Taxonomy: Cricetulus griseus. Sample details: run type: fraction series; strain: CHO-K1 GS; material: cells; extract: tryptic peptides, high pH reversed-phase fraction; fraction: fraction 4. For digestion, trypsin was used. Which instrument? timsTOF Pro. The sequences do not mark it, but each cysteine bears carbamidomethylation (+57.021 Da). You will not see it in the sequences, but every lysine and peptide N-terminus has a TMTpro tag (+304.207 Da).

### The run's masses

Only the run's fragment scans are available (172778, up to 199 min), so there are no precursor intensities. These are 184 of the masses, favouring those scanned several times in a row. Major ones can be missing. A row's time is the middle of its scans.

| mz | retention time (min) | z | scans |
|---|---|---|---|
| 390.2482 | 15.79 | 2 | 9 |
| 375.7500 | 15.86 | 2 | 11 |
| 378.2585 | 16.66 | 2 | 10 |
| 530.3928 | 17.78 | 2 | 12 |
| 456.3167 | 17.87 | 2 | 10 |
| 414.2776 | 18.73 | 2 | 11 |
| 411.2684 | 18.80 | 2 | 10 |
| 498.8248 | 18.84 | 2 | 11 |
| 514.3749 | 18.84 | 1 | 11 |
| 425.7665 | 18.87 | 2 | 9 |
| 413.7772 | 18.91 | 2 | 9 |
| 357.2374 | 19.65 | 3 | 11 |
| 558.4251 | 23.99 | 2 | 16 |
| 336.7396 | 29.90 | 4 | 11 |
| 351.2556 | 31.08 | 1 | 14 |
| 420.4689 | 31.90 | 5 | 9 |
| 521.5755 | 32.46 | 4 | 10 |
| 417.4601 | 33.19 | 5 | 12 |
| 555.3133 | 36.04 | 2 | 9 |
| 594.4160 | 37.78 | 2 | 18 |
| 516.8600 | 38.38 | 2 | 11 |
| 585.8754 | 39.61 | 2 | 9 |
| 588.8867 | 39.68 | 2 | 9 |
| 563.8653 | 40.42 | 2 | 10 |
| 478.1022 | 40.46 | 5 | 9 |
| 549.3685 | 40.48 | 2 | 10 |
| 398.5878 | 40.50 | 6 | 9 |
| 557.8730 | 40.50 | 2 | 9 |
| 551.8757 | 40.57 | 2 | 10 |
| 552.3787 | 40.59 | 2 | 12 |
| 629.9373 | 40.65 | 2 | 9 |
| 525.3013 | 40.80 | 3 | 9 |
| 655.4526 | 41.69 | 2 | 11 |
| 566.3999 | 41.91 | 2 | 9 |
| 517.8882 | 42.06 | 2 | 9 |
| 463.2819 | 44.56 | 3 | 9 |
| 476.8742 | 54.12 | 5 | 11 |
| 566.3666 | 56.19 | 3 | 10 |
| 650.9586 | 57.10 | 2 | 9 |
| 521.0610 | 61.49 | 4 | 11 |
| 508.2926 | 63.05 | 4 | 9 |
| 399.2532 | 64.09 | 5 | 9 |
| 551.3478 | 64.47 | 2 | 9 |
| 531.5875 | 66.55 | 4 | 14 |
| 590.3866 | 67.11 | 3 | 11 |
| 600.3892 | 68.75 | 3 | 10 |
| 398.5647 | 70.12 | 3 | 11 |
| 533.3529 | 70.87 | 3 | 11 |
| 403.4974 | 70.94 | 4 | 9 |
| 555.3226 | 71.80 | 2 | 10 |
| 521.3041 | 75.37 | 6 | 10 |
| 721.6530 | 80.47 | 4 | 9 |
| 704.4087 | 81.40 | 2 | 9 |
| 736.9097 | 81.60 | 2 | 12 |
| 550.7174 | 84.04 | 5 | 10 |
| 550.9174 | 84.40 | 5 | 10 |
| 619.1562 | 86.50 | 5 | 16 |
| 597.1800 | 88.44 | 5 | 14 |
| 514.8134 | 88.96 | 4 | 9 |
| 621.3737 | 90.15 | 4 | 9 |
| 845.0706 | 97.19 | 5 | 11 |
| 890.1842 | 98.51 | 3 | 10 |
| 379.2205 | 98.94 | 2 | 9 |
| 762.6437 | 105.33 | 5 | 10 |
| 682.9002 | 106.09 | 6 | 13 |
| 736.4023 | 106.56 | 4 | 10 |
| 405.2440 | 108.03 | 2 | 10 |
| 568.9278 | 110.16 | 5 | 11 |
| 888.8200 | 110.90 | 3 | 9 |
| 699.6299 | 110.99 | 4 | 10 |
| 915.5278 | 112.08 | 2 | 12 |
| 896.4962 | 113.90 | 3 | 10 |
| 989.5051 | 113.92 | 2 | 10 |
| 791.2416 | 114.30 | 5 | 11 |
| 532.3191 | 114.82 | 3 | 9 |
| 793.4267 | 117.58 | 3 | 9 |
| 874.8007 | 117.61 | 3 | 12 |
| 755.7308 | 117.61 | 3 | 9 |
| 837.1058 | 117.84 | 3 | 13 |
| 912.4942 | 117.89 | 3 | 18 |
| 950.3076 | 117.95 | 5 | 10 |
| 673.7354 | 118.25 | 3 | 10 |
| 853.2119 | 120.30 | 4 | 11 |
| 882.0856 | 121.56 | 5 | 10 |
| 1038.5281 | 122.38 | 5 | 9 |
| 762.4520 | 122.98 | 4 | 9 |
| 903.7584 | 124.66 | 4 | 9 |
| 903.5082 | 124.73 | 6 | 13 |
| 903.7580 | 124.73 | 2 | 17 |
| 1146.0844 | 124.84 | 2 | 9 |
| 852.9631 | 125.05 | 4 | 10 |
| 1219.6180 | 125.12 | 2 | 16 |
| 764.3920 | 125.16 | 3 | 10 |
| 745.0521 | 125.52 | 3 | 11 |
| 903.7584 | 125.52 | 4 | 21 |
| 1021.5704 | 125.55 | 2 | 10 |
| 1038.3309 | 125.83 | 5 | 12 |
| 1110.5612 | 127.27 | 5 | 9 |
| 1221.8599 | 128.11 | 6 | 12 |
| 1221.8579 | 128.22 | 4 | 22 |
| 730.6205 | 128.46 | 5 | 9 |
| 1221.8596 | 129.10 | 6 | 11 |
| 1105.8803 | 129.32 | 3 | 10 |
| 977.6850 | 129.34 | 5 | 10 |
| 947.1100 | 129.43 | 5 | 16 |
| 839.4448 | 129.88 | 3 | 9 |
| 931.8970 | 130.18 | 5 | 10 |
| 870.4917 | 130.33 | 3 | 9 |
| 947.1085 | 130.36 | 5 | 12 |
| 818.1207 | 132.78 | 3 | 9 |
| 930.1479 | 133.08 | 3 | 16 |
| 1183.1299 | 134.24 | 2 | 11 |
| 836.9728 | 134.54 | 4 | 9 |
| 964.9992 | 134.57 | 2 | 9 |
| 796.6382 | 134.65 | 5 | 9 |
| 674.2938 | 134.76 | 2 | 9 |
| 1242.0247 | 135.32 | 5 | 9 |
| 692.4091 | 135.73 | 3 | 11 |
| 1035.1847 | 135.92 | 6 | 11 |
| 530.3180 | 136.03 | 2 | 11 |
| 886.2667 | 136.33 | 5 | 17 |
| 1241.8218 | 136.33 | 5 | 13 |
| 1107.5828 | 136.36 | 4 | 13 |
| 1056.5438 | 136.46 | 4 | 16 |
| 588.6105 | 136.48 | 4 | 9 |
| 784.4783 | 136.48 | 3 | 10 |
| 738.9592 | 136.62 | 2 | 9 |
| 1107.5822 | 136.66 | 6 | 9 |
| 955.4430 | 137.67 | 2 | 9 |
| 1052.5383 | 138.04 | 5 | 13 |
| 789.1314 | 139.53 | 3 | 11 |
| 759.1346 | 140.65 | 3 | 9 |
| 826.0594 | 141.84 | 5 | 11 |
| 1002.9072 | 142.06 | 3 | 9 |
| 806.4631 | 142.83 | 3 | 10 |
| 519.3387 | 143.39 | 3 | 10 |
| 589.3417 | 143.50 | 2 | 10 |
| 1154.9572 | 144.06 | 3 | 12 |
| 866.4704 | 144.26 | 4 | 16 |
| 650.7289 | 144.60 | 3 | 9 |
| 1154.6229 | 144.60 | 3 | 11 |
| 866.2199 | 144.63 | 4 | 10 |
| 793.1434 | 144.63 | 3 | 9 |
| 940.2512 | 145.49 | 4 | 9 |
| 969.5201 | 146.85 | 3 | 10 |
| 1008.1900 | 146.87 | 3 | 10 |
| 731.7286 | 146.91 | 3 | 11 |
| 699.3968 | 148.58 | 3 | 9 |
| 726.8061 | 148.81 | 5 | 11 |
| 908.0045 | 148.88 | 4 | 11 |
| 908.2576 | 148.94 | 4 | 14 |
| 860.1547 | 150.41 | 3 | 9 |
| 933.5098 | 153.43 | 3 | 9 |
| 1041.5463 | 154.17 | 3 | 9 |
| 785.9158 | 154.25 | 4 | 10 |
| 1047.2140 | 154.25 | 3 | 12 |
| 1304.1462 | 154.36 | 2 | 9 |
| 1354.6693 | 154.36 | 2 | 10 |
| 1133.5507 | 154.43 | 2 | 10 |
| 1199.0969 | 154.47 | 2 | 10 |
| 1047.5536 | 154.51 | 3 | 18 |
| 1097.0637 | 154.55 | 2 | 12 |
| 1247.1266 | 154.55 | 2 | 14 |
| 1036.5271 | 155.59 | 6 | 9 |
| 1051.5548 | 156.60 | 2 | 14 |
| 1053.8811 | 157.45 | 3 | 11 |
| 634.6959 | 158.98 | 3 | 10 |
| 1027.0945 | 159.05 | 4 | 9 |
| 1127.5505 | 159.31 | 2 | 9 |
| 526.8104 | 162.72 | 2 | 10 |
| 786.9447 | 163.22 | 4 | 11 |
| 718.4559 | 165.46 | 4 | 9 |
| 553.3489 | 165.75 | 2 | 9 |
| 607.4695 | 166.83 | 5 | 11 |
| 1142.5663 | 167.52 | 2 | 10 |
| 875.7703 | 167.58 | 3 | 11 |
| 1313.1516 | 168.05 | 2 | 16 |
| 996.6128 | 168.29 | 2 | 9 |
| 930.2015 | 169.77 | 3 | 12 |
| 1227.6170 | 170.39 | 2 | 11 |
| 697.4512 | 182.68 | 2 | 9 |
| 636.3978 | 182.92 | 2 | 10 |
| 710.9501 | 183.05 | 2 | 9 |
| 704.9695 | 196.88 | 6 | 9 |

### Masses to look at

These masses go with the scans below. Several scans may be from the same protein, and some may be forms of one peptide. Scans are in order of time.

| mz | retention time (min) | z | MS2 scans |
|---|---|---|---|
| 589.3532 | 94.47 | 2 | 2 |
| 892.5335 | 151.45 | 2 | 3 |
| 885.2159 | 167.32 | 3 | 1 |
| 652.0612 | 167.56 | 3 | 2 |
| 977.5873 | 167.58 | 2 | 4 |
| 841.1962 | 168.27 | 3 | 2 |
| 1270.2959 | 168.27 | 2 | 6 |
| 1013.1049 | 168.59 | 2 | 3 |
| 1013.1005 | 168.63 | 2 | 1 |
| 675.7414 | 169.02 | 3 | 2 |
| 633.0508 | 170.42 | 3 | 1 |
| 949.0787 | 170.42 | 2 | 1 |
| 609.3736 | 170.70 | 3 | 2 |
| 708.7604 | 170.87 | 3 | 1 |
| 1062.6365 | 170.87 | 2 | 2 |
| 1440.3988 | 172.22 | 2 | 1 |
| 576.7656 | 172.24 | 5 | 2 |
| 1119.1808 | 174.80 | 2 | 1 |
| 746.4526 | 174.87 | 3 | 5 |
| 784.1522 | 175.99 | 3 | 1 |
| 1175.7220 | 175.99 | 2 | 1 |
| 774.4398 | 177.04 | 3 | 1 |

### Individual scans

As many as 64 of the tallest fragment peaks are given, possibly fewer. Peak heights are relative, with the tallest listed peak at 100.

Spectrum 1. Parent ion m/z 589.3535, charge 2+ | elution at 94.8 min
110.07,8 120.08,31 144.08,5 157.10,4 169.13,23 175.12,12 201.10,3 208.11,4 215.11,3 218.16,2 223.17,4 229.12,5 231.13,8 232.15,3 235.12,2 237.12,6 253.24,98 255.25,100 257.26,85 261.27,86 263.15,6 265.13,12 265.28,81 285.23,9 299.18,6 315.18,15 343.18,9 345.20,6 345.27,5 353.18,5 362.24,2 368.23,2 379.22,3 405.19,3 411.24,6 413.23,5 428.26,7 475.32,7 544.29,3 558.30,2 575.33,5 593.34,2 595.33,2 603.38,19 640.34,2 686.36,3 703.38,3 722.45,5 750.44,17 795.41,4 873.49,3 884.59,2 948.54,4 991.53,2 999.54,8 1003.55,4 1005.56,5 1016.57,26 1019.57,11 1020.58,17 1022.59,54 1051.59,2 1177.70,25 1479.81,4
Annotation: 175.12: y1 +R, 232.15: y2 +G, 428.26: y4 +PV, 575.33: y5 +F, 703.38: y6 +Q, 362.24: b1 +G, 475.32: b2 +L, 603.38: b3 +Q, 750.44: b4 +F, 215.11: y2-NH3, 411.24: y4-NH3, 558.30: y5-NH3, 686.36: y6-NH3, 722.45: a4, 1177.70: prec, 120.08: immonium F
Proposed peptide: GLQFPVGR [highly likely, 85%]; alternatively another sequence or form [less likely, 15%]
Protein: Histone H4 (I79_012827, G3HPV6)

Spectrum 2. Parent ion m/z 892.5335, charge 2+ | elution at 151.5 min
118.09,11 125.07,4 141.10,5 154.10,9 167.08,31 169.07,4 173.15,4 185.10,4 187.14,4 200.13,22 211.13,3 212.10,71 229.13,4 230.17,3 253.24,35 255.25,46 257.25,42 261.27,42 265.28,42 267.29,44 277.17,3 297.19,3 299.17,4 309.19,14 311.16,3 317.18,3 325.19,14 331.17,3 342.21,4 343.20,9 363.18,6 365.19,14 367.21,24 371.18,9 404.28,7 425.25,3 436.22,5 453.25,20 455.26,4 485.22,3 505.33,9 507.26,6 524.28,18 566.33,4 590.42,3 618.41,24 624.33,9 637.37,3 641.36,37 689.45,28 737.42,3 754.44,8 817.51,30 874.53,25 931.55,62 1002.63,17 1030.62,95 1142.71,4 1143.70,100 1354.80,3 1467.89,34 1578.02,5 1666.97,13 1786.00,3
Annotation: 118.09: y1 +V, 317.18: y3 +QA, 641.36: y6 +PNI, 754.44: y7 +L, 404.28: b1 +V, 505.33: b2 +T, 618.41: b3 +I, 689.45: b4 +A, 817.51: b5 +Q, 874.53: b6 +G, 931.55: b7 +G, 1030.62: b8 +V, 1143.70: b9 +L, 1354.80: b11 +PN, 1467.89: b12 +I, 1666.97: b14 +QA, 299.17: y3-H2O, 624.33: y6-NH3, 737.42: y7-NH3, 590.42: a3, 1002.63: a8, 212.10: internal-PN, 325.19: internal-LPN, 453.25: internal-PNIQ, 524.28: internal-PNIQA
Proposed peptide: VTIAQGGVLPNIQAV [almost certain, 99%]
Protein: Histone H4 (I79_012827, G3HPV6)

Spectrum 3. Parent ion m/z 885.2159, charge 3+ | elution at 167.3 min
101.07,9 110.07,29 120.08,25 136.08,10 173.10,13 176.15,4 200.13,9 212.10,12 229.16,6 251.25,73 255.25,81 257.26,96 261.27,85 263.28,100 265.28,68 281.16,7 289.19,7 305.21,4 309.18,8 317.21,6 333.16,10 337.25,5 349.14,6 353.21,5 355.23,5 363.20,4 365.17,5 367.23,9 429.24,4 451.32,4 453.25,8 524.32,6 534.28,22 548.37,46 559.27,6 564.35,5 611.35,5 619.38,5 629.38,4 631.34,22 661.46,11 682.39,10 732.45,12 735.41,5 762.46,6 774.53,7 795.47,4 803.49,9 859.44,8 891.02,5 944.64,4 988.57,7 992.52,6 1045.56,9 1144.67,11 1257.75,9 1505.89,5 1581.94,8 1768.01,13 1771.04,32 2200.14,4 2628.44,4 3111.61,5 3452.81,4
Annotation: 451.32: y1 +K, 548.37: y2 +P, 661.46: y3 +L, 774.53: y4 +L, 944.64: y6 +AV, 619.38: b4, 732.45: b5 +I, 803.49: b6 +A, 988.57: b8 +QG, 1144.67: b10 +GV, 1257.75: b11 +L, 1581.94: b14 +PNI, 101.07: immonium Q
Proposed peptide: GGVTIAQGGVLPNIQAVLLPK [highly likely, 90%]
Protein: a variant or close relative of Histone H4 (I79_012827, G3HPV6)

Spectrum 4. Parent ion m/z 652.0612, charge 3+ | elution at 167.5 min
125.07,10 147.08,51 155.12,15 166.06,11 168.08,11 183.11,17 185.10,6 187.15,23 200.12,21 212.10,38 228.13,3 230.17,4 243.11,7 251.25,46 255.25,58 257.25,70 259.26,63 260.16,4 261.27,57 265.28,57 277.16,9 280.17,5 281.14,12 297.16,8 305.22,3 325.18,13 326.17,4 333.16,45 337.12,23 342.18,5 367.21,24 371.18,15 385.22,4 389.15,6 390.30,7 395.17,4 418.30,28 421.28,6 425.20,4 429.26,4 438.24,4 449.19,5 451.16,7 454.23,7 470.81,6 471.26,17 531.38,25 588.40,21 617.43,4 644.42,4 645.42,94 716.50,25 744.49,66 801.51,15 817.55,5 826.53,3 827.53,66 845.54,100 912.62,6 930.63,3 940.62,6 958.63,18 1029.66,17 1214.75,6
Annotation: 147.08: y1 +Q, 260.16: y2 +I, 471.26: y4 +PN, 418.30: b1 +L, 531.38: b2 +L, 588.40: b3 +G, 645.42: b4 +G, 744.49: b5 +V, 845.54: b6 +T, 958.63: b7 +I, 1029.66: b8 +A, 1214.75: b10 +QG, 454.23: y4-NH3, 827.53: b6-H2O, 940.62: b7-H2O, 390.30: a1, 617.43: a4, 716.50: a5, 817.55: a6, 930.63: a7, 212.10: internal-PN, 228.13: internal-NI, 305.22: whole tag
Proposed peptide: LLGGVTIAQGGVLPNIQ [almost certain, 99%]
Protein: a variant or close relative of Histone H4 (I79_012827, G3HPV6)

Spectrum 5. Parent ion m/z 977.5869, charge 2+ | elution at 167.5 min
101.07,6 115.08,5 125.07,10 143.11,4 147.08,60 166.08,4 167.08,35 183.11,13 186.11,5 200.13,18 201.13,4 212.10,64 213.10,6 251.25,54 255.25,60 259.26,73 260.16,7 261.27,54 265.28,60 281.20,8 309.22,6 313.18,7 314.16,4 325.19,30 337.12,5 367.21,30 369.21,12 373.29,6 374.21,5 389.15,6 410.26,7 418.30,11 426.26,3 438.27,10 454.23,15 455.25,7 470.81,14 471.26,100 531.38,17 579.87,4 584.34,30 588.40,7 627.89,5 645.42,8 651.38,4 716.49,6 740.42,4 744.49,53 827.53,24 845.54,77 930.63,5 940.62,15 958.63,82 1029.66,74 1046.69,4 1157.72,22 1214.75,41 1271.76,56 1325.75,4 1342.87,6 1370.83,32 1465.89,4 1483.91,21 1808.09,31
The same neutral mass as scan 4, in a different charge state and at about the same time. Shared peaks include scan 4's b5, b6, b7, b8, b10, y1, y2 and y4.
Annotation: 147.08: y1 +Q, 260.16: y2 +I, 471.26: y4 +PN, 584.34: y5 +L, 418.30: b1 +L, 531.38: b2 +L, 588.40: b3 +G, 645.42: b4 +G, 744.49: b5 +V, 845.54: b6 +T, 958.63: b7 +I, 1029.66: b8 +A, 1157.72: b9 +Q, 1214.75: b10 +G, 1271.76: b11 +G, 1370.83: b12 +V, 1483.91: b13 +L, 1808.09: b16 +PNI, 454.23: y4-NH3, 827.53: b6-H2O, 940.62: b7-H2O, 1465.89: b13-H2O, 930.63: a7, 212.10: internal-PN, 325.19: internal-LPN, 438.27: internal-LPNI, 101.07: immonium Q
Proposed peptide: LLGGVTIAQGGVLPNIQ [almost certain, 99%]
Protein: a variant or close relative of Histone H4 (I79_012827, G3HPV6)

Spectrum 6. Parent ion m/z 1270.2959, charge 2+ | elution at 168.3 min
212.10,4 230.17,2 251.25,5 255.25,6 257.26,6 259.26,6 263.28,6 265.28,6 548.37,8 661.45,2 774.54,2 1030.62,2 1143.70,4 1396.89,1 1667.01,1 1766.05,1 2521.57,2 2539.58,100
Against scan 3, the neutral mass is about 114.05 Da lighter. Shared peaks include scan 3's y2, y3 and y4. Moved by the same mass: scan 3's b10 to 1030.62 (b8 here), b11 to 1143.70 (b9 here).
Annotation: 548.37: y2 +PK, 661.45: y3 +L, 774.54: y4 +L, 1396.89: y10, 1030.62: b8, 1143.70: b9 +L, 1766.05: b15, 2539.58: prec
Proposed peptide: VTIAQGGVLPNIQAVLLPK [highly likely, 90%]
Protein: Histone H4 (I79_012827, G3HPV6)

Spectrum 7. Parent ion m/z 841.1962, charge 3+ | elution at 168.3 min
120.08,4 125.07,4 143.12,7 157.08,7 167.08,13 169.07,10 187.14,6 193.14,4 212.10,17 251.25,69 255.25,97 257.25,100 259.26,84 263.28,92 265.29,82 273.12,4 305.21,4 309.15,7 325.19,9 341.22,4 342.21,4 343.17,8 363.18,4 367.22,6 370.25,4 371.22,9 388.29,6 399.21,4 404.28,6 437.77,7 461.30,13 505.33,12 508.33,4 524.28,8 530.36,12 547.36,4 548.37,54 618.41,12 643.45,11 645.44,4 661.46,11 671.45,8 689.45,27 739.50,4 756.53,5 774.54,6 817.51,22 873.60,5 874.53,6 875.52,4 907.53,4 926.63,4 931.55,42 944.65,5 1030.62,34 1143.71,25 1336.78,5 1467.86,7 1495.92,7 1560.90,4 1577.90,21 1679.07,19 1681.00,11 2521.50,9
Annotation: no assignments
Proposed peptide: no peptide assigned

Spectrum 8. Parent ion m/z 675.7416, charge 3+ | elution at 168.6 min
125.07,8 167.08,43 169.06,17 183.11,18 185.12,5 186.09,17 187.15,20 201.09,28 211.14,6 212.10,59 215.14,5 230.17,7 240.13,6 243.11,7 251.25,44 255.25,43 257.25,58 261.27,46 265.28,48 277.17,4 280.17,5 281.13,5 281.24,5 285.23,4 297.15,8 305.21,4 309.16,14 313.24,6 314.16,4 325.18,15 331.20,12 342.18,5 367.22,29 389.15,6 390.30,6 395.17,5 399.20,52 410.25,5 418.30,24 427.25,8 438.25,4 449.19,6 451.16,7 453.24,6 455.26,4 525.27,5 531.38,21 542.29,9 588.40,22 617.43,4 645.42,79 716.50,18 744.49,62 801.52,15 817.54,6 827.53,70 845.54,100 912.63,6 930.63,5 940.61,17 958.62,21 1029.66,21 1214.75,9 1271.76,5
Against scan 4, the neutral mass is about 71.04 Da heavier. Shared peaks include that scan's b2, b3, b4, b5, b6, b7, b8 and b10. Moved by the same mass: scan 4's y2 to 331.20 (y3 here), y4 to 542.29 (y5 here).
Annotation: 331.20: y3 +IQA, 542.29: y5 +PN, 418.30: b1 +L, 531.38: b2 +L, 588.40: b3 +G, 645.42: b4 +G, 744.49: b5 +V, 845.54: b6 +T, 958.62: b7 +I, 1029.66: b8 +A, 1214.75: b10 +QG, 1271.76: b11 +G, 525.27: y5-NH3, 827.53: b6-H2O, 940.61: b7-H2O, 390.30: a1, 617.43: a4, 716.50: a5, 817.54: a6, 930.63: a7, 186.09: internal-QG, 187.15: internal-TI-CO, 211.14: internal-LP, 212.10: internal-PN, 215.14: internal-TI, 325.18: internal-LPN, 453.24: internal-PNIQ, 305.21: whole tag
Proposed peptide: LLGGVTIAQGGVLPNIQA [almost certain, 99%]
Protein: a variant or close relative of Histone H4 (I79_012827, G3HPV6)

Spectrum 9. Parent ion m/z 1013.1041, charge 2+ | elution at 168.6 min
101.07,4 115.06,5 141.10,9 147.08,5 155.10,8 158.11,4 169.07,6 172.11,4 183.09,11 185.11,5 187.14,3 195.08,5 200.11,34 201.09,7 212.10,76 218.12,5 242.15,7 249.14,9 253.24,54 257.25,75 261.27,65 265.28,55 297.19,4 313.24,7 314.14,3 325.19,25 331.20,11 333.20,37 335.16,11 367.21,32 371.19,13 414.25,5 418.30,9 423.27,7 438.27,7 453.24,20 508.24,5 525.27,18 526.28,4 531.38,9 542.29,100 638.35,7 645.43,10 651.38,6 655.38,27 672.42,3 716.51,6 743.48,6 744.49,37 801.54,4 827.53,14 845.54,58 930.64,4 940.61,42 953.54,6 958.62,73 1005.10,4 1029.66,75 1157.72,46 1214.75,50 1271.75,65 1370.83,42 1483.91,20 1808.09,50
Same neutral mass as scan 8, in a different charge state and at about the same time. The peaks in common include scan 8's b5, b6, b7, b8, b10, b11, y3 and y5.
Annotation: 331.20: y3 +IQA, 542.29: y5 +PN, 655.38: y6 +L, 418.30: b1 +L, 531.38: b2 +L, 645.43: b4 +GG, 744.49: b5 +V, 845.54: b6 +T, 958.62: b7 +I, 1029.66: b8 +A, 1157.72: b9 +Q, 1214.75: b10 +G, 1271.75: b11 +G, 1370.83: b12 +V, 1483.91: b13 +L, 1808.09: b16 +PNI, 525.27: y5-NH3, 638.35: y6-NH3, 827.53: b6-H2O, 940.61: b7-H2O, 212.10: internal-PN, 242.15: internal-IQ, 314.14: internal-AQGG, 325.19: internal-LPN, 438.27: internal-LPNI, 453.24: internal-PNIQ
Proposed peptide: LLGGVTIAQGGVLPNIQA [almost certain, 99%]
Protein: a variant or close relative of Histone H4 (I79_012827, G3HPV6)

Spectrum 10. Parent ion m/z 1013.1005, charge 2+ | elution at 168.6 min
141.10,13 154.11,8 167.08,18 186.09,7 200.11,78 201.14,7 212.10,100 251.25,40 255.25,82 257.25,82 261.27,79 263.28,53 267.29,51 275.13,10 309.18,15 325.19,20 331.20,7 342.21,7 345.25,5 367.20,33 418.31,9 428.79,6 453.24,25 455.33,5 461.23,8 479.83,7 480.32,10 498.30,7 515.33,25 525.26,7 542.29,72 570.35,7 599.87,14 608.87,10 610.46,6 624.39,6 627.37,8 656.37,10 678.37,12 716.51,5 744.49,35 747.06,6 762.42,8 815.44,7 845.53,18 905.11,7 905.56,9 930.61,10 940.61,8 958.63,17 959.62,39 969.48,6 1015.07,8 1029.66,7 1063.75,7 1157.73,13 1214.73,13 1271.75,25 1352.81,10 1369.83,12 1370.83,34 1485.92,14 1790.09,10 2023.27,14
Same precursor as scan 9 and at about the same time. The peaks in common include that scan's b7, b8, b9, b10, b11, b12, y3 and y5.
Annotation: 331.20: y3 +IQA, 542.29: y5 +PN, 744.49: b5, 845.53: b6 +T, 958.63: b7 +I, 1029.66: b8 +A, 1157.73: b9 +Q, 1214.73: b10 +G, 1271.75: b11 +G, 1370.83: b12 +V, 525.26: y5-NH3, 940.61: b7-H2O, 1352.81: b12-H2O, 1790.09: b16-H2O, 325.19: internal-LPN, 453.24: internal-PNIQ
Proposed peptide: LLGGVTIAQGGVLPNIQA [almost certain, 99%]
Protein: a variant or close relative of Histone H4 (I79_012827, G3HPV6)

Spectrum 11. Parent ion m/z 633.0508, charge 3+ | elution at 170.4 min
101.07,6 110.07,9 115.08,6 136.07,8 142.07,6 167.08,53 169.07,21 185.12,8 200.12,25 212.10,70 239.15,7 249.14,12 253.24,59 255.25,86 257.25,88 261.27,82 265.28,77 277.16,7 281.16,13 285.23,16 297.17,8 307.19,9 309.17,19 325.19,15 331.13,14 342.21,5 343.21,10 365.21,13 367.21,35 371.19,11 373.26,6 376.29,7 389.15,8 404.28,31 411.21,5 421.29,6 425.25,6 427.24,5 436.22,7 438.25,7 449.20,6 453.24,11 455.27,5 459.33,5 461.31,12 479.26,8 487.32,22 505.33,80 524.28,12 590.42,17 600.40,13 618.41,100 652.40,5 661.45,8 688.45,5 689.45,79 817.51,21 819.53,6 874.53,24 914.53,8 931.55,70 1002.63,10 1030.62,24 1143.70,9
Compared with scan 2, the neutral mass is about 113.08 Da heavier. Recurring here: that scan's b2, b3, b4, b5, b6, b7, b8 and b9.
Annotation: 404.28: b1 +V, 505.33: b2 +T, 618.41: b3 +I, 689.45: b4 +A, 817.51: b5 +Q, 874.53: b6 +G, 931.55: b7 +G, 1030.62: b8 +V, 1143.70: b9 +L, 487.32: b2-H2O, 600.40: b3-H2O, 914.53: b7-NH3, 376.29: a1, 590.42: a3, 1002.63: a8, 325.19: internal-LPN, 453.24: internal-PNIQ, 524.28: internal-PNIQA, 101.07: immonium Q
Proposed peptide: VTIAQGGVLPNIQAVL [almost certain, 99%]
Protein: Histone H4 (I79_012827, G3HPV6)

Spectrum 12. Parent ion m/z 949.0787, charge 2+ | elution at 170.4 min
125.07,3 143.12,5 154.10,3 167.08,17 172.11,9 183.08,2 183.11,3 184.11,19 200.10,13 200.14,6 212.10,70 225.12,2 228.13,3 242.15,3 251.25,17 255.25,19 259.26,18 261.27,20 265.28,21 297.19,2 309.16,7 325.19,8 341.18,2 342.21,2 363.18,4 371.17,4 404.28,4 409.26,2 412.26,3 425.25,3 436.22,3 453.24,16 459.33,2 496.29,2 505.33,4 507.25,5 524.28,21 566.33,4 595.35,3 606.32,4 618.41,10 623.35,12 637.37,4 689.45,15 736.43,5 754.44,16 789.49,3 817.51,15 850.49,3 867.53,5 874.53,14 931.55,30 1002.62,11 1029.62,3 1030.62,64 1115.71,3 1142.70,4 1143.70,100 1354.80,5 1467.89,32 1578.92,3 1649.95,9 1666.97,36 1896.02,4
Same neutral mass as scan 11, in a different charge state and at about the same time. The peaks in common include that scan's b2, b3, b4, b5, b6, b7, b8 and b9.
Annotation: 754.44: y7, 867.53: y8 +L, 404.28: b1 +V, 505.33: b2 +T, 618.41: b3 +I, 689.45: b4 +A, 817.51: b5 +Q, 874.53: b6 +G, 931.55: b7 +G, 1030.62: b8 +V, 1143.70: b9 +L, 1354.80: b11 +PN, 1467.89: b12 +I, 1666.97: b14 +QA, 412.26: y4-H2O, 1578.92: b13-NH3, 1649.95: b14-NH3, 1002.62: a8, 1115.71: a9, 184.11: internal-PN-CO, 200.10: internal-AQ, 212.10: internal-PN, 228.13: internal-NI, 242.15: internal-IQ, 325.19: internal-LPN, 453.24: internal-PNIQ, 524.28: internal-PNIQA, 623.35: internal-PNIQAV
Proposed peptide: VTIAQGGVLPNIQAVL [almost certain, 99%]
Protein: Histone H4 (I79_012827, G3HPV6)

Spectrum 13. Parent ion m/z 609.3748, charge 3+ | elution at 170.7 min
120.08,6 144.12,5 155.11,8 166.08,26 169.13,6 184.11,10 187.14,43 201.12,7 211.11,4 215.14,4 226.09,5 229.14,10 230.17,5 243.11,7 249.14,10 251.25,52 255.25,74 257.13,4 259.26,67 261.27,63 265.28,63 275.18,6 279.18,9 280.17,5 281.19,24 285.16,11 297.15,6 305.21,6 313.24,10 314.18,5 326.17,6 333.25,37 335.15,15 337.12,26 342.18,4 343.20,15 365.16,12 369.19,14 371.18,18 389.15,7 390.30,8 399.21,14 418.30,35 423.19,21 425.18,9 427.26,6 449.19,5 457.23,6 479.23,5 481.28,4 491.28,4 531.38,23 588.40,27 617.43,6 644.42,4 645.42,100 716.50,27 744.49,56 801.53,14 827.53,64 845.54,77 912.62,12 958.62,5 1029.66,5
Compared with scan 5, the neutral mass is about 128.06 Da lighter. Recurring here: scan 5's b1, b2, b3, b4, b5, b6, b7 and b8. Shifted by that mass: scan 5's y4 to 343.20 (y3 here).
Annotation: 343.20: y3 +PNI, 418.30: b1 +L, 531.38: b2 +L, 588.40: b3 +G, 645.42: b4 +G, 744.49: b5 +V, 845.54: b6 +T, 958.62: b7 +I, 1029.66: b8 +A, 326.17: y3-NH3, 827.53: b6-H2O, 390.30: a1, 617.43: a4, 716.50: a5, 243.11: internal-QGG, 342.18: internal-QGGV, 305.21: whole tag
Proposed peptide: LLGGVTIAQGGVLPNI [almost certain, 99%]
Protein: a variant or close relative of Histone H4 (I79_012827, G3HPV6)

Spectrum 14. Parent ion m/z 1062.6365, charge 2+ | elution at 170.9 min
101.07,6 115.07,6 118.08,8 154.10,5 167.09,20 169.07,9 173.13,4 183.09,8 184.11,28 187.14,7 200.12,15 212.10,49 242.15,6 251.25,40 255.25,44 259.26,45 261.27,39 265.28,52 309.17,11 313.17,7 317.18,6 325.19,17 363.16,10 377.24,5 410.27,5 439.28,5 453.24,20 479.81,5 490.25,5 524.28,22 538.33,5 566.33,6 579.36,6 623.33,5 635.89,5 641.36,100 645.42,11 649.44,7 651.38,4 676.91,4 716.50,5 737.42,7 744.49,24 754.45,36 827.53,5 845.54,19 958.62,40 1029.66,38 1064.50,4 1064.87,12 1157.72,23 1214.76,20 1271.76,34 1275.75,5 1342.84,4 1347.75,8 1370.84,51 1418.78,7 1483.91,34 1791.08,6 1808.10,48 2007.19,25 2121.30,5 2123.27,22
Compared with scan 8, the neutral mass is about 99.06 Da heavier. Recurring here: that scan's b4, b5, b6, b7, b8 and b11. Moved by the same mass: that scan's y5 to 641.36 (y6 here).
Annotation: 118.08: y1 +V, 317.18: y3 +QA, 641.36: y6 +PNI, 754.45: y7 +L, 645.42: b4, 744.49: b5 +V, 845.54: b6 +T, 958.62: b7 +I, 1029.66: b8 +A, 1157.72: b9 +Q, 1271.76: b11 +GG, 1370.84: b12 +V, 1483.91: b13 +L, 1808.10: b16 +PNI, 2007.19: b18 +QA, 737.42: y7-NH3, 827.53: b6-H2O, 1791.08: b16-NH3, 716.50: a5, 1342.84: a12, 184.11: internal-PN-CO, 212.10: internal-PN, 242.15: internal-IQ, 325.19: internal-LPN, 453.24: internal-PNIQ, 524.28: internal-PNIQA
Proposed peptide: LLGGVTIAQGGVLPNIQAV [almost certain, 99%]
Protein: a variant or close relative of Histone H4 (I79_012827, G3HPV6)

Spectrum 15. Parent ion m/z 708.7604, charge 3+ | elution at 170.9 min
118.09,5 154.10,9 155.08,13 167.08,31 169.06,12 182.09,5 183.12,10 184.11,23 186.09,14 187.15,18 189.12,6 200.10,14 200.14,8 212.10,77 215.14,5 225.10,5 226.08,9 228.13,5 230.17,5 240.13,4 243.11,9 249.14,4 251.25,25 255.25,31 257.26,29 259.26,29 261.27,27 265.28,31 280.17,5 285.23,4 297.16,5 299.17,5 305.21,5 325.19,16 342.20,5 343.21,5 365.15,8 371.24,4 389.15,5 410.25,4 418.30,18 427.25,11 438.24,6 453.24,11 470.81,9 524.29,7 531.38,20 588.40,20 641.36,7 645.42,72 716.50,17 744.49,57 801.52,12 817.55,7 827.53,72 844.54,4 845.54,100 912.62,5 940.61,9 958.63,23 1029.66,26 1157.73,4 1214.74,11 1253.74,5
The same neutral mass as scan 14, at another charge and at about the same time. Recurring here: that scan's b4, b5, b6, b7, b8, b9, y1 and y6.
Annotation: 118.09: y1 +V, 189.12: y2 +A, 641.36: y6, 418.30: b1 +L, 531.38: b2 +L, 588.40: b3 +G, 645.42: b4 +G, 744.49: b5 +V, 845.54: b6 +T, 958.63: b7 +I, 1029.66: b8 +A, 1157.73: b9 +Q, 1214.74: b10 +G, 299.17: y3-H2O, 827.53: b6-H2O, 940.61: b7-H2O, 1253.74: b11-H2O, 716.50: a5, 817.55: a6, 184.11: internal-PN-CO, 186.09: internal-QG, 187.15: internal-TI-CO, 200.10: internal-AQ, 200.14: internal-NI-CO, 212.10: internal-PN, 215.14: internal-TI, 228.13: internal-NI, 243.11: internal-QGG, 325.19: internal-LPN, 453.24: internal-PNIQ, 524.29: internal-PNIQA, 305.21: whole tag
Proposed peptide: LLGGVTIAQGGVLPNIQAV [almost certain, 99%]
Protein: a variant or close relative of Histone H4 (I79_012827, G3HPV6)

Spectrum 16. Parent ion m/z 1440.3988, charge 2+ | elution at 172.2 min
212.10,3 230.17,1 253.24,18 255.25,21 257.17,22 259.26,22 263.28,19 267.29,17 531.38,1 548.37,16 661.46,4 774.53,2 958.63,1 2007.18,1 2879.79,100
Relative to scan 3, the neutral mass is about 226.16 Da heavier. Shared peaks include scan 3's y2, y3 and y4.
Annotation: 548.37: y2 +PK, 661.46: y3 +L, 774.53: y4 +L, 531.38: b2 +LL, 958.63: b7, 2007.18: b18, 2879.79: prec
Proposed peptide: LLGGVTIAQGGVLPNIQAVLLPK [highly likely, 90%]
Protein: a variant or close relative of Histone H4 (I79_012827, G3HPV6)

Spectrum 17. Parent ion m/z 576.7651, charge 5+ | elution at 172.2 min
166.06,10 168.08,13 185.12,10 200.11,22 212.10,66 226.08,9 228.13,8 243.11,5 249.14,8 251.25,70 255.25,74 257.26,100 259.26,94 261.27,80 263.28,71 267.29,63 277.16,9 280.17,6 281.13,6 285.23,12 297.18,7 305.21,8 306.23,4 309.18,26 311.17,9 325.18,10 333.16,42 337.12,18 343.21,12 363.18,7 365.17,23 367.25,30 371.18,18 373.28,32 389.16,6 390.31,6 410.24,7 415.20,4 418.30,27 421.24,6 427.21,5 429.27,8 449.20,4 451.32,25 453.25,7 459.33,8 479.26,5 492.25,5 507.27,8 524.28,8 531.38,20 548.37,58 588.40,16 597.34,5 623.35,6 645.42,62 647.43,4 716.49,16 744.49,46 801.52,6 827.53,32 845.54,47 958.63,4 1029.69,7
The same neutral mass as scan 16, in a different charge state and at about the same time. Recurring here: that scan's b2, b7 and y2.
Annotation: 451.32: y1 +K, 548.37: y2 +P, 418.30: b1 +L, 531.38: b2 +L, 588.40: b3 +G, 645.42: b4 +G, 744.49: b5 +V, 845.54: b6 +T, 958.63: b7 +I, 827.53: b6-H2O, 390.31: a1, 716.49: a5, 228.13: internal-LGG, 453.25: internal-PNIQ, 524.28: internal-PNIQA, 623.35: internal-PNIQAV, 305.21: whole tag
Proposed peptide: LLGGVTIAQGGVLPNIQAVLLPK [highly likely, 90%]
Protein: a variant or close relative of Histone H4 (I79_012827, G3HPV6)

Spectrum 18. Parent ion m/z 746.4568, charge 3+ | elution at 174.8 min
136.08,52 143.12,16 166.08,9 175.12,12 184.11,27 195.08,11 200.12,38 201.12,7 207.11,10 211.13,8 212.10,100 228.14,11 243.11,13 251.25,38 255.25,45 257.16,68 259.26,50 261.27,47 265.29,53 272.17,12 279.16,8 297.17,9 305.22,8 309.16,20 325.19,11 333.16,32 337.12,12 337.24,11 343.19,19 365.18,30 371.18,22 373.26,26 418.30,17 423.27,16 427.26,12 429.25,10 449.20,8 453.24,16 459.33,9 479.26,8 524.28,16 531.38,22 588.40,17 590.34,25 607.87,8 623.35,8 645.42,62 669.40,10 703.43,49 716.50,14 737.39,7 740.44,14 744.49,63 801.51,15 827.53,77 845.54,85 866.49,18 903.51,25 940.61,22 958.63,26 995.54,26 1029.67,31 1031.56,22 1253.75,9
Relative to scan 15, the neutral mass is about 113.09 Da heavier. Recurring here: that scan's b1, b2, b3, b4, b5, b6, b7 and b8.
Annotation: 418.30: b1 +L, 531.38: b2 +L, 588.40: b3 +G, 645.42: b4 +G, 744.49: b5 +V, 845.54: b6 +T, 958.63: b7 +I, 1029.67: b8 +A, 827.53: b6-H2O, 940.61: b7-H2O, 1253.75: b11-H2O, 716.50: a5, 228.14: internal-LGG, 325.19: internal-LPN, 453.24: internal-PNIQ, 524.28: internal-PNIQA, 623.35: internal-PNIQAV, 305.22: whole tag
Proposed peptide: LLGGVTIAQGGVLPNIQAVL [highly likely, 90%]
Protein: a variant or close relative of Histone H4 (I79_012827, G3HPV6)

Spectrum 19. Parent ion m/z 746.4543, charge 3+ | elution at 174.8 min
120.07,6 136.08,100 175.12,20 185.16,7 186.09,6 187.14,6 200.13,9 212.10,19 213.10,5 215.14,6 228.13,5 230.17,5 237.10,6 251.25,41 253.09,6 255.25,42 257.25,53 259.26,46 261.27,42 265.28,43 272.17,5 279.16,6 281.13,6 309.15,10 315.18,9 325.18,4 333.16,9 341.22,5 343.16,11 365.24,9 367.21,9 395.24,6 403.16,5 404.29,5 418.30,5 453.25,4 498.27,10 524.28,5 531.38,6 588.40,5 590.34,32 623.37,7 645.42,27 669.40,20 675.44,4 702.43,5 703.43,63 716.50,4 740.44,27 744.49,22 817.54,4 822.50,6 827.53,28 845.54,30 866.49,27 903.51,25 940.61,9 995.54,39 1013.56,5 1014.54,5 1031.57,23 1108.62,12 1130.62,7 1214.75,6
Same precursor as scan 18 and at about the same time. Recurring here: that scan's b1, b2, b3, b4, b5 and b6.
Annotation: 418.30: b1 +L, 531.38: b2 +L, 588.40: b3 +G, 645.42: b4 +G, 744.49: b5 +V, 845.54: b6 +T, 1214.75: b10, 827.53: b6-H2O, 940.61: b7-H2O, 716.50: a5, 817.54: a6
Proposed peptide: LLGGVTIAQGGVLPNIQAVL [more likely than not, 75%]; alternatively another sequence or form [less likely, 25%]
Protein: a variant or close relative of Histone H4 (I79_012827, G3HPV6), if the peptide is right

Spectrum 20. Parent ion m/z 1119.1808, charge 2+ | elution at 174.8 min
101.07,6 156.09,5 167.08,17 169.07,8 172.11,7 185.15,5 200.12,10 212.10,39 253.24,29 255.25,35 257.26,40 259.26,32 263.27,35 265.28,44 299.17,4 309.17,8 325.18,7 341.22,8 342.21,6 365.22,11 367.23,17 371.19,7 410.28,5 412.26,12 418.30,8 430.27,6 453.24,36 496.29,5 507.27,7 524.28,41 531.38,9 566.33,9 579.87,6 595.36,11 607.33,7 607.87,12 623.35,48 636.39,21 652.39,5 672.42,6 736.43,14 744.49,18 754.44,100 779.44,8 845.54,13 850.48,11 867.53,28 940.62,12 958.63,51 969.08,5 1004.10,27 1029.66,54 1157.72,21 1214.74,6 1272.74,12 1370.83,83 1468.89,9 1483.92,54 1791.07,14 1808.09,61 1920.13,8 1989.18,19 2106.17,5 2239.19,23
Same neutral mass as scan 18, in a different charge state and at about the same time. Recurring here: that scan's b1, b2, b5, b6, b7 and b8.
Annotation: 430.27: y4, 754.44: y7 +PNI, 867.53: y8 +L, 418.30: b1 +L, 531.38: b2 +L, 744.49: b5 +GGV, 845.54: b6 +T, 958.63: b7 +I, 1029.66: b8 +A, 1157.72: b9 +Q, 1214.74: b10 +G, 1370.83: b12 +GV, 1483.92: b13 +L, 1808.09: b16 +PNI, 412.26: y4-H2O, 940.62: b7-H2O, 1791.07: b16-NH3, 1989.18: b18-H2O, 212.10: internal-PN, 299.17: internal-QAV, 367.23: internal-GVLP, 453.24: internal-PNIQ, 524.28: internal-PNIQA, 623.35: internal-PNIQAV
Proposed peptide: LLGGVTIAQGGVLPNIQAVL [almost certain, 99%]
Protein: a variant or close relative of Histone H4 (I79_012827, G3HPV6)

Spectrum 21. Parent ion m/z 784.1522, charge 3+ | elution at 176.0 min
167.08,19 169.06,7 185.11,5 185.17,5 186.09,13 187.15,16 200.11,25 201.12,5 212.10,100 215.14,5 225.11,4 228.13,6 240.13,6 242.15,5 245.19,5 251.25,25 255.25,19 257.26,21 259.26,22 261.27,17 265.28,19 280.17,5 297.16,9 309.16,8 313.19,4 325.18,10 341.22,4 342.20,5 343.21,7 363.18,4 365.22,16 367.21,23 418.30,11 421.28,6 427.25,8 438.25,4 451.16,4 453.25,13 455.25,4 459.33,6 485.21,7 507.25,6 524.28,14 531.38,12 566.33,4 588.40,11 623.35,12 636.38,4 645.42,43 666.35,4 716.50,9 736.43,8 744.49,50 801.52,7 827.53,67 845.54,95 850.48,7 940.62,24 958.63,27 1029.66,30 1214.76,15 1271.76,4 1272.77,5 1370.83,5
Against scan 18, this peptide measures about 113.09 Da heavier. Shared peaks include that scan's b1, b2, b3, b4, b5, b6, b7 and b8.
Annotation: 245.19: y2 +LL, 418.30: b1 +L, 531.38: b2 +L, 588.40: b3 +G, 645.42: b4 +G, 744.49: b5 +V, 845.54: b6 +T, 958.63: b7 +I, 1029.66: b8 +A, 1271.76: b11 +QGG, 1370.83: b12 +V, 827.53: b6-H2O, 940.62: b7-H2O, 716.50: a5, 186.09: internal-QG, 187.15: internal-TI-CO, 212.10: internal-PN, 215.14: internal-TI, 228.13: internal-NI, 242.15: internal-IQ, 453.25: internal-PNIQ, 524.28: internal-PNIQA, 623.35: internal-PNIQAV, 1272.77: b11 isotope
Proposed peptide: LLGGVTIAQGGVLPNIQAVLL [almost certain, 99%]
Protein: a variant or close relative of Histone H4 (I79_012827, G3HPV6)

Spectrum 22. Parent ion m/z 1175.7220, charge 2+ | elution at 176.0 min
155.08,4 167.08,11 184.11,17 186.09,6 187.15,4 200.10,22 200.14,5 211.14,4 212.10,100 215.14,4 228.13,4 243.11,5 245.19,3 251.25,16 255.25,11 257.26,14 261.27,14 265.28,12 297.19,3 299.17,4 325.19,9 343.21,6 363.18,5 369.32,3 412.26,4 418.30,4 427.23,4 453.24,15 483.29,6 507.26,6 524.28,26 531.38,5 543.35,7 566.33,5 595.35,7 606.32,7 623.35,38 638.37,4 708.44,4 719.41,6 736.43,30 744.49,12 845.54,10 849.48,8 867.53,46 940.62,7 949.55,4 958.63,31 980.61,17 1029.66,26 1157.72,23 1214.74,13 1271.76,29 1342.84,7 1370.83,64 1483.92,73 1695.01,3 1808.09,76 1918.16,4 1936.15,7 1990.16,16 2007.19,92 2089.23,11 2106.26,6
The same neutral mass as scan 21, at another charge and at about the same time. Shared peaks include that scan's b2, b5, b6, b7, b8, b11, b12 and y2.
Annotation: 245.19: y2 +LL, 543.35: y5 +QAV, 867.53: y8 +PNI, 980.61: y9 +L, 418.30: b1 +L, 531.38: b2 +L, 744.49: b5 +GGV, 845.54: b6 +T, 958.63: b7 +I, 1029.66: b8 +A, 1157.72: b9 +Q, 1214.74: b10 +G, 1271.76: b11 +G, 1370.83: b12 +V, 1483.92: b13 +L, 1695.01: b15 +PN, 1808.09: b16 +I, 1936.15: b17 +Q, 2007.19: b18 +A, 2106.26: b19 +V, 940.62: b7-H2O, 1990.16: b18-NH3, 2089.23: b19-NH3, 1342.84: a12, 184.11: internal-PN-CO, 186.09: internal-QG, 187.15: internal-TI-CO, 200.10: internal-AQ, 200.14: internal-NI-CO, 211.14: internal-LP, 212.10: internal-PN, 215.14: internal-TI, 228.13: internal-NI, 243.11: internal-QGG, 299.17: internal-QAV, 325.19: internal-LPN, 412.26: internal-IQAV, 453.24: internal-PNIQ, 524.28: internal-PNIQA, 623.35: internal-PNIQAV
Proposed peptide: LLGGVTIAQGGVLPNIQAVLL [almost certain, 99%]
Protein: a variant or close relative of Histone H4 (I79_012827, G3HPV6)

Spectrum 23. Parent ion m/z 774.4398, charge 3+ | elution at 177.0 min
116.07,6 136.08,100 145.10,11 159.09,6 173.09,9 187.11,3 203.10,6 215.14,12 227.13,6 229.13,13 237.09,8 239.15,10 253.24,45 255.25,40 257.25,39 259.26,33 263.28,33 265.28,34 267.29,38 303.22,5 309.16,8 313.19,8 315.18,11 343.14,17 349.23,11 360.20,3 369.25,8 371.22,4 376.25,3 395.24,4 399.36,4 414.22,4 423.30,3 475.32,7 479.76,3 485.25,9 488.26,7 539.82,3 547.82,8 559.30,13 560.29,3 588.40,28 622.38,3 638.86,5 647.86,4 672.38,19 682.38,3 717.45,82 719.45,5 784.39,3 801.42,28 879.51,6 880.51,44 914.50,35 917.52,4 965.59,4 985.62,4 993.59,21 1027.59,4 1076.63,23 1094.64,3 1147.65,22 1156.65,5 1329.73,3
Annotation: 488.26: y5, 559.30: y6 +A, 672.38: y7 +L, 801.42: y8 +E, 914.50: y9 +L, 1027.59: y10 +I, 1156.65: y11 +E, 376.25: b1 +A, 475.32: b2 +V, 588.40: b3 +L, 717.45: b4 +E, 880.51: b5 +Y, 993.59: b6 +L, 1094.64: b7 +T, 229.13: y2-NH3, 784.39: y8-NH3, 1076.63: b7-H2O, 1147.65: b8-H2O, 145.10: internal-TA-CO, 173.09: internal-TA, 215.14: internal-LT, 136.08: immonium Y
Proposed peptide: AVLEYLTAEILELAGNAAR [almost certain, 99%]
Protein: Histone H4 (I79_012827, G3HPV6)

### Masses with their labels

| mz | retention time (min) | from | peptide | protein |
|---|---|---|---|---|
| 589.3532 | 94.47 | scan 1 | GLQFPVGR | Histone H4 (G3HPV6) |
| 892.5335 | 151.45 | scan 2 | VTIAQGGVLPNIQAV | Histone H4 (G3HPV6) |
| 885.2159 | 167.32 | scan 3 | GGVTIAQGGVLPNIQAVLLPK | a variant or close relative of Histone H4 (G3HPV6) |
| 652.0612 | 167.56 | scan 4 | LLGGVTIAQGGVLPNIQ | a variant or close relative of Histone H4 (G3HPV6) |
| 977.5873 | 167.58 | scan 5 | LLGGVTIAQGGVLPNIQ | a variant or close relative of Histone H4 (G3HPV6) |
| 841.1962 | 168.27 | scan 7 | not assigned | - |
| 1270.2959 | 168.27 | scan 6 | VTIAQGGVLPNIQAVLLPK | Histone H4 (G3HPV6) |
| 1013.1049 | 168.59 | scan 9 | LLGGVTIAQGGVLPNIQA | a variant or close relative of Histone H4 (G3HPV6) |
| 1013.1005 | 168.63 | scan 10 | LLGGVTIAQGGVLPNIQA | a variant or close relative of Histone H4 (G3HPV6) |
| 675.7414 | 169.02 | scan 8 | LLGGVTIAQGGVLPNIQA | a variant or close relative of Histone H4 (G3HPV6) |
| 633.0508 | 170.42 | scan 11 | VTIAQGGVLPNIQAVL | Histone H4 (G3HPV6) |
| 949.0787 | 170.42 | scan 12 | VTIAQGGVLPNIQAVL | Histone H4 (G3HPV6) |
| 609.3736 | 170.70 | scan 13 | LLGGVTIAQGGVLPNI | a variant or close relative of Histone H4 (G3HPV6) |
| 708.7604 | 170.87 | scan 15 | LLGGVTIAQGGVLPNIQAV | a variant or close relative of Histone H4 (G3HPV6) |
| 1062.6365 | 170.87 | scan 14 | LLGGVTIAQGGVLPNIQAV | a variant or close relative of Histone H4 (G3HPV6) |
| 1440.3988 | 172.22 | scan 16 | LLGGVTIAQGGVLPNIQAVLLPK | a variant or close relative of Histone H4 (G3HPV6) |
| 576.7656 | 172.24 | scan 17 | LLGGVTIAQGGVLPNIQAVLLPK | a variant or close relative of Histone H4 (G3HPV6) |
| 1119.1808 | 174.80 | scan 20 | LLGGVTIAQGGVLPNIQAVL | a variant or close relative of Histone H4 (G3HPV6) |
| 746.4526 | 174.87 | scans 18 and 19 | LLGGVTIAQGGVLPNIQAVL | a variant or close relative of Histone H4 (G3HPV6) |
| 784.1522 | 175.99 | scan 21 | LLGGVTIAQGGVLPNIQAVLL | a variant or close relative of Histone H4 (G3HPV6) |
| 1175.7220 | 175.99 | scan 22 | LLGGVTIAQGGVLPNIQAVLL | a variant or close relative of Histone H4 (G3HPV6) |
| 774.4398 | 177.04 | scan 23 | AVLEYLTAEILELAGNAAR | Histone H4 (G3HPV6) |

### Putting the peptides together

- Scans 1, 2, 3, 4, 5, 6, 8, 9, 10, 11, 12, 13, 14, 15, 16, 17, 18, 20, 21, 22 and 23: 13 peptides of Histone H4 (I79_012827, G3HPV6) or of its close relatives. Scan 19 may belong here too.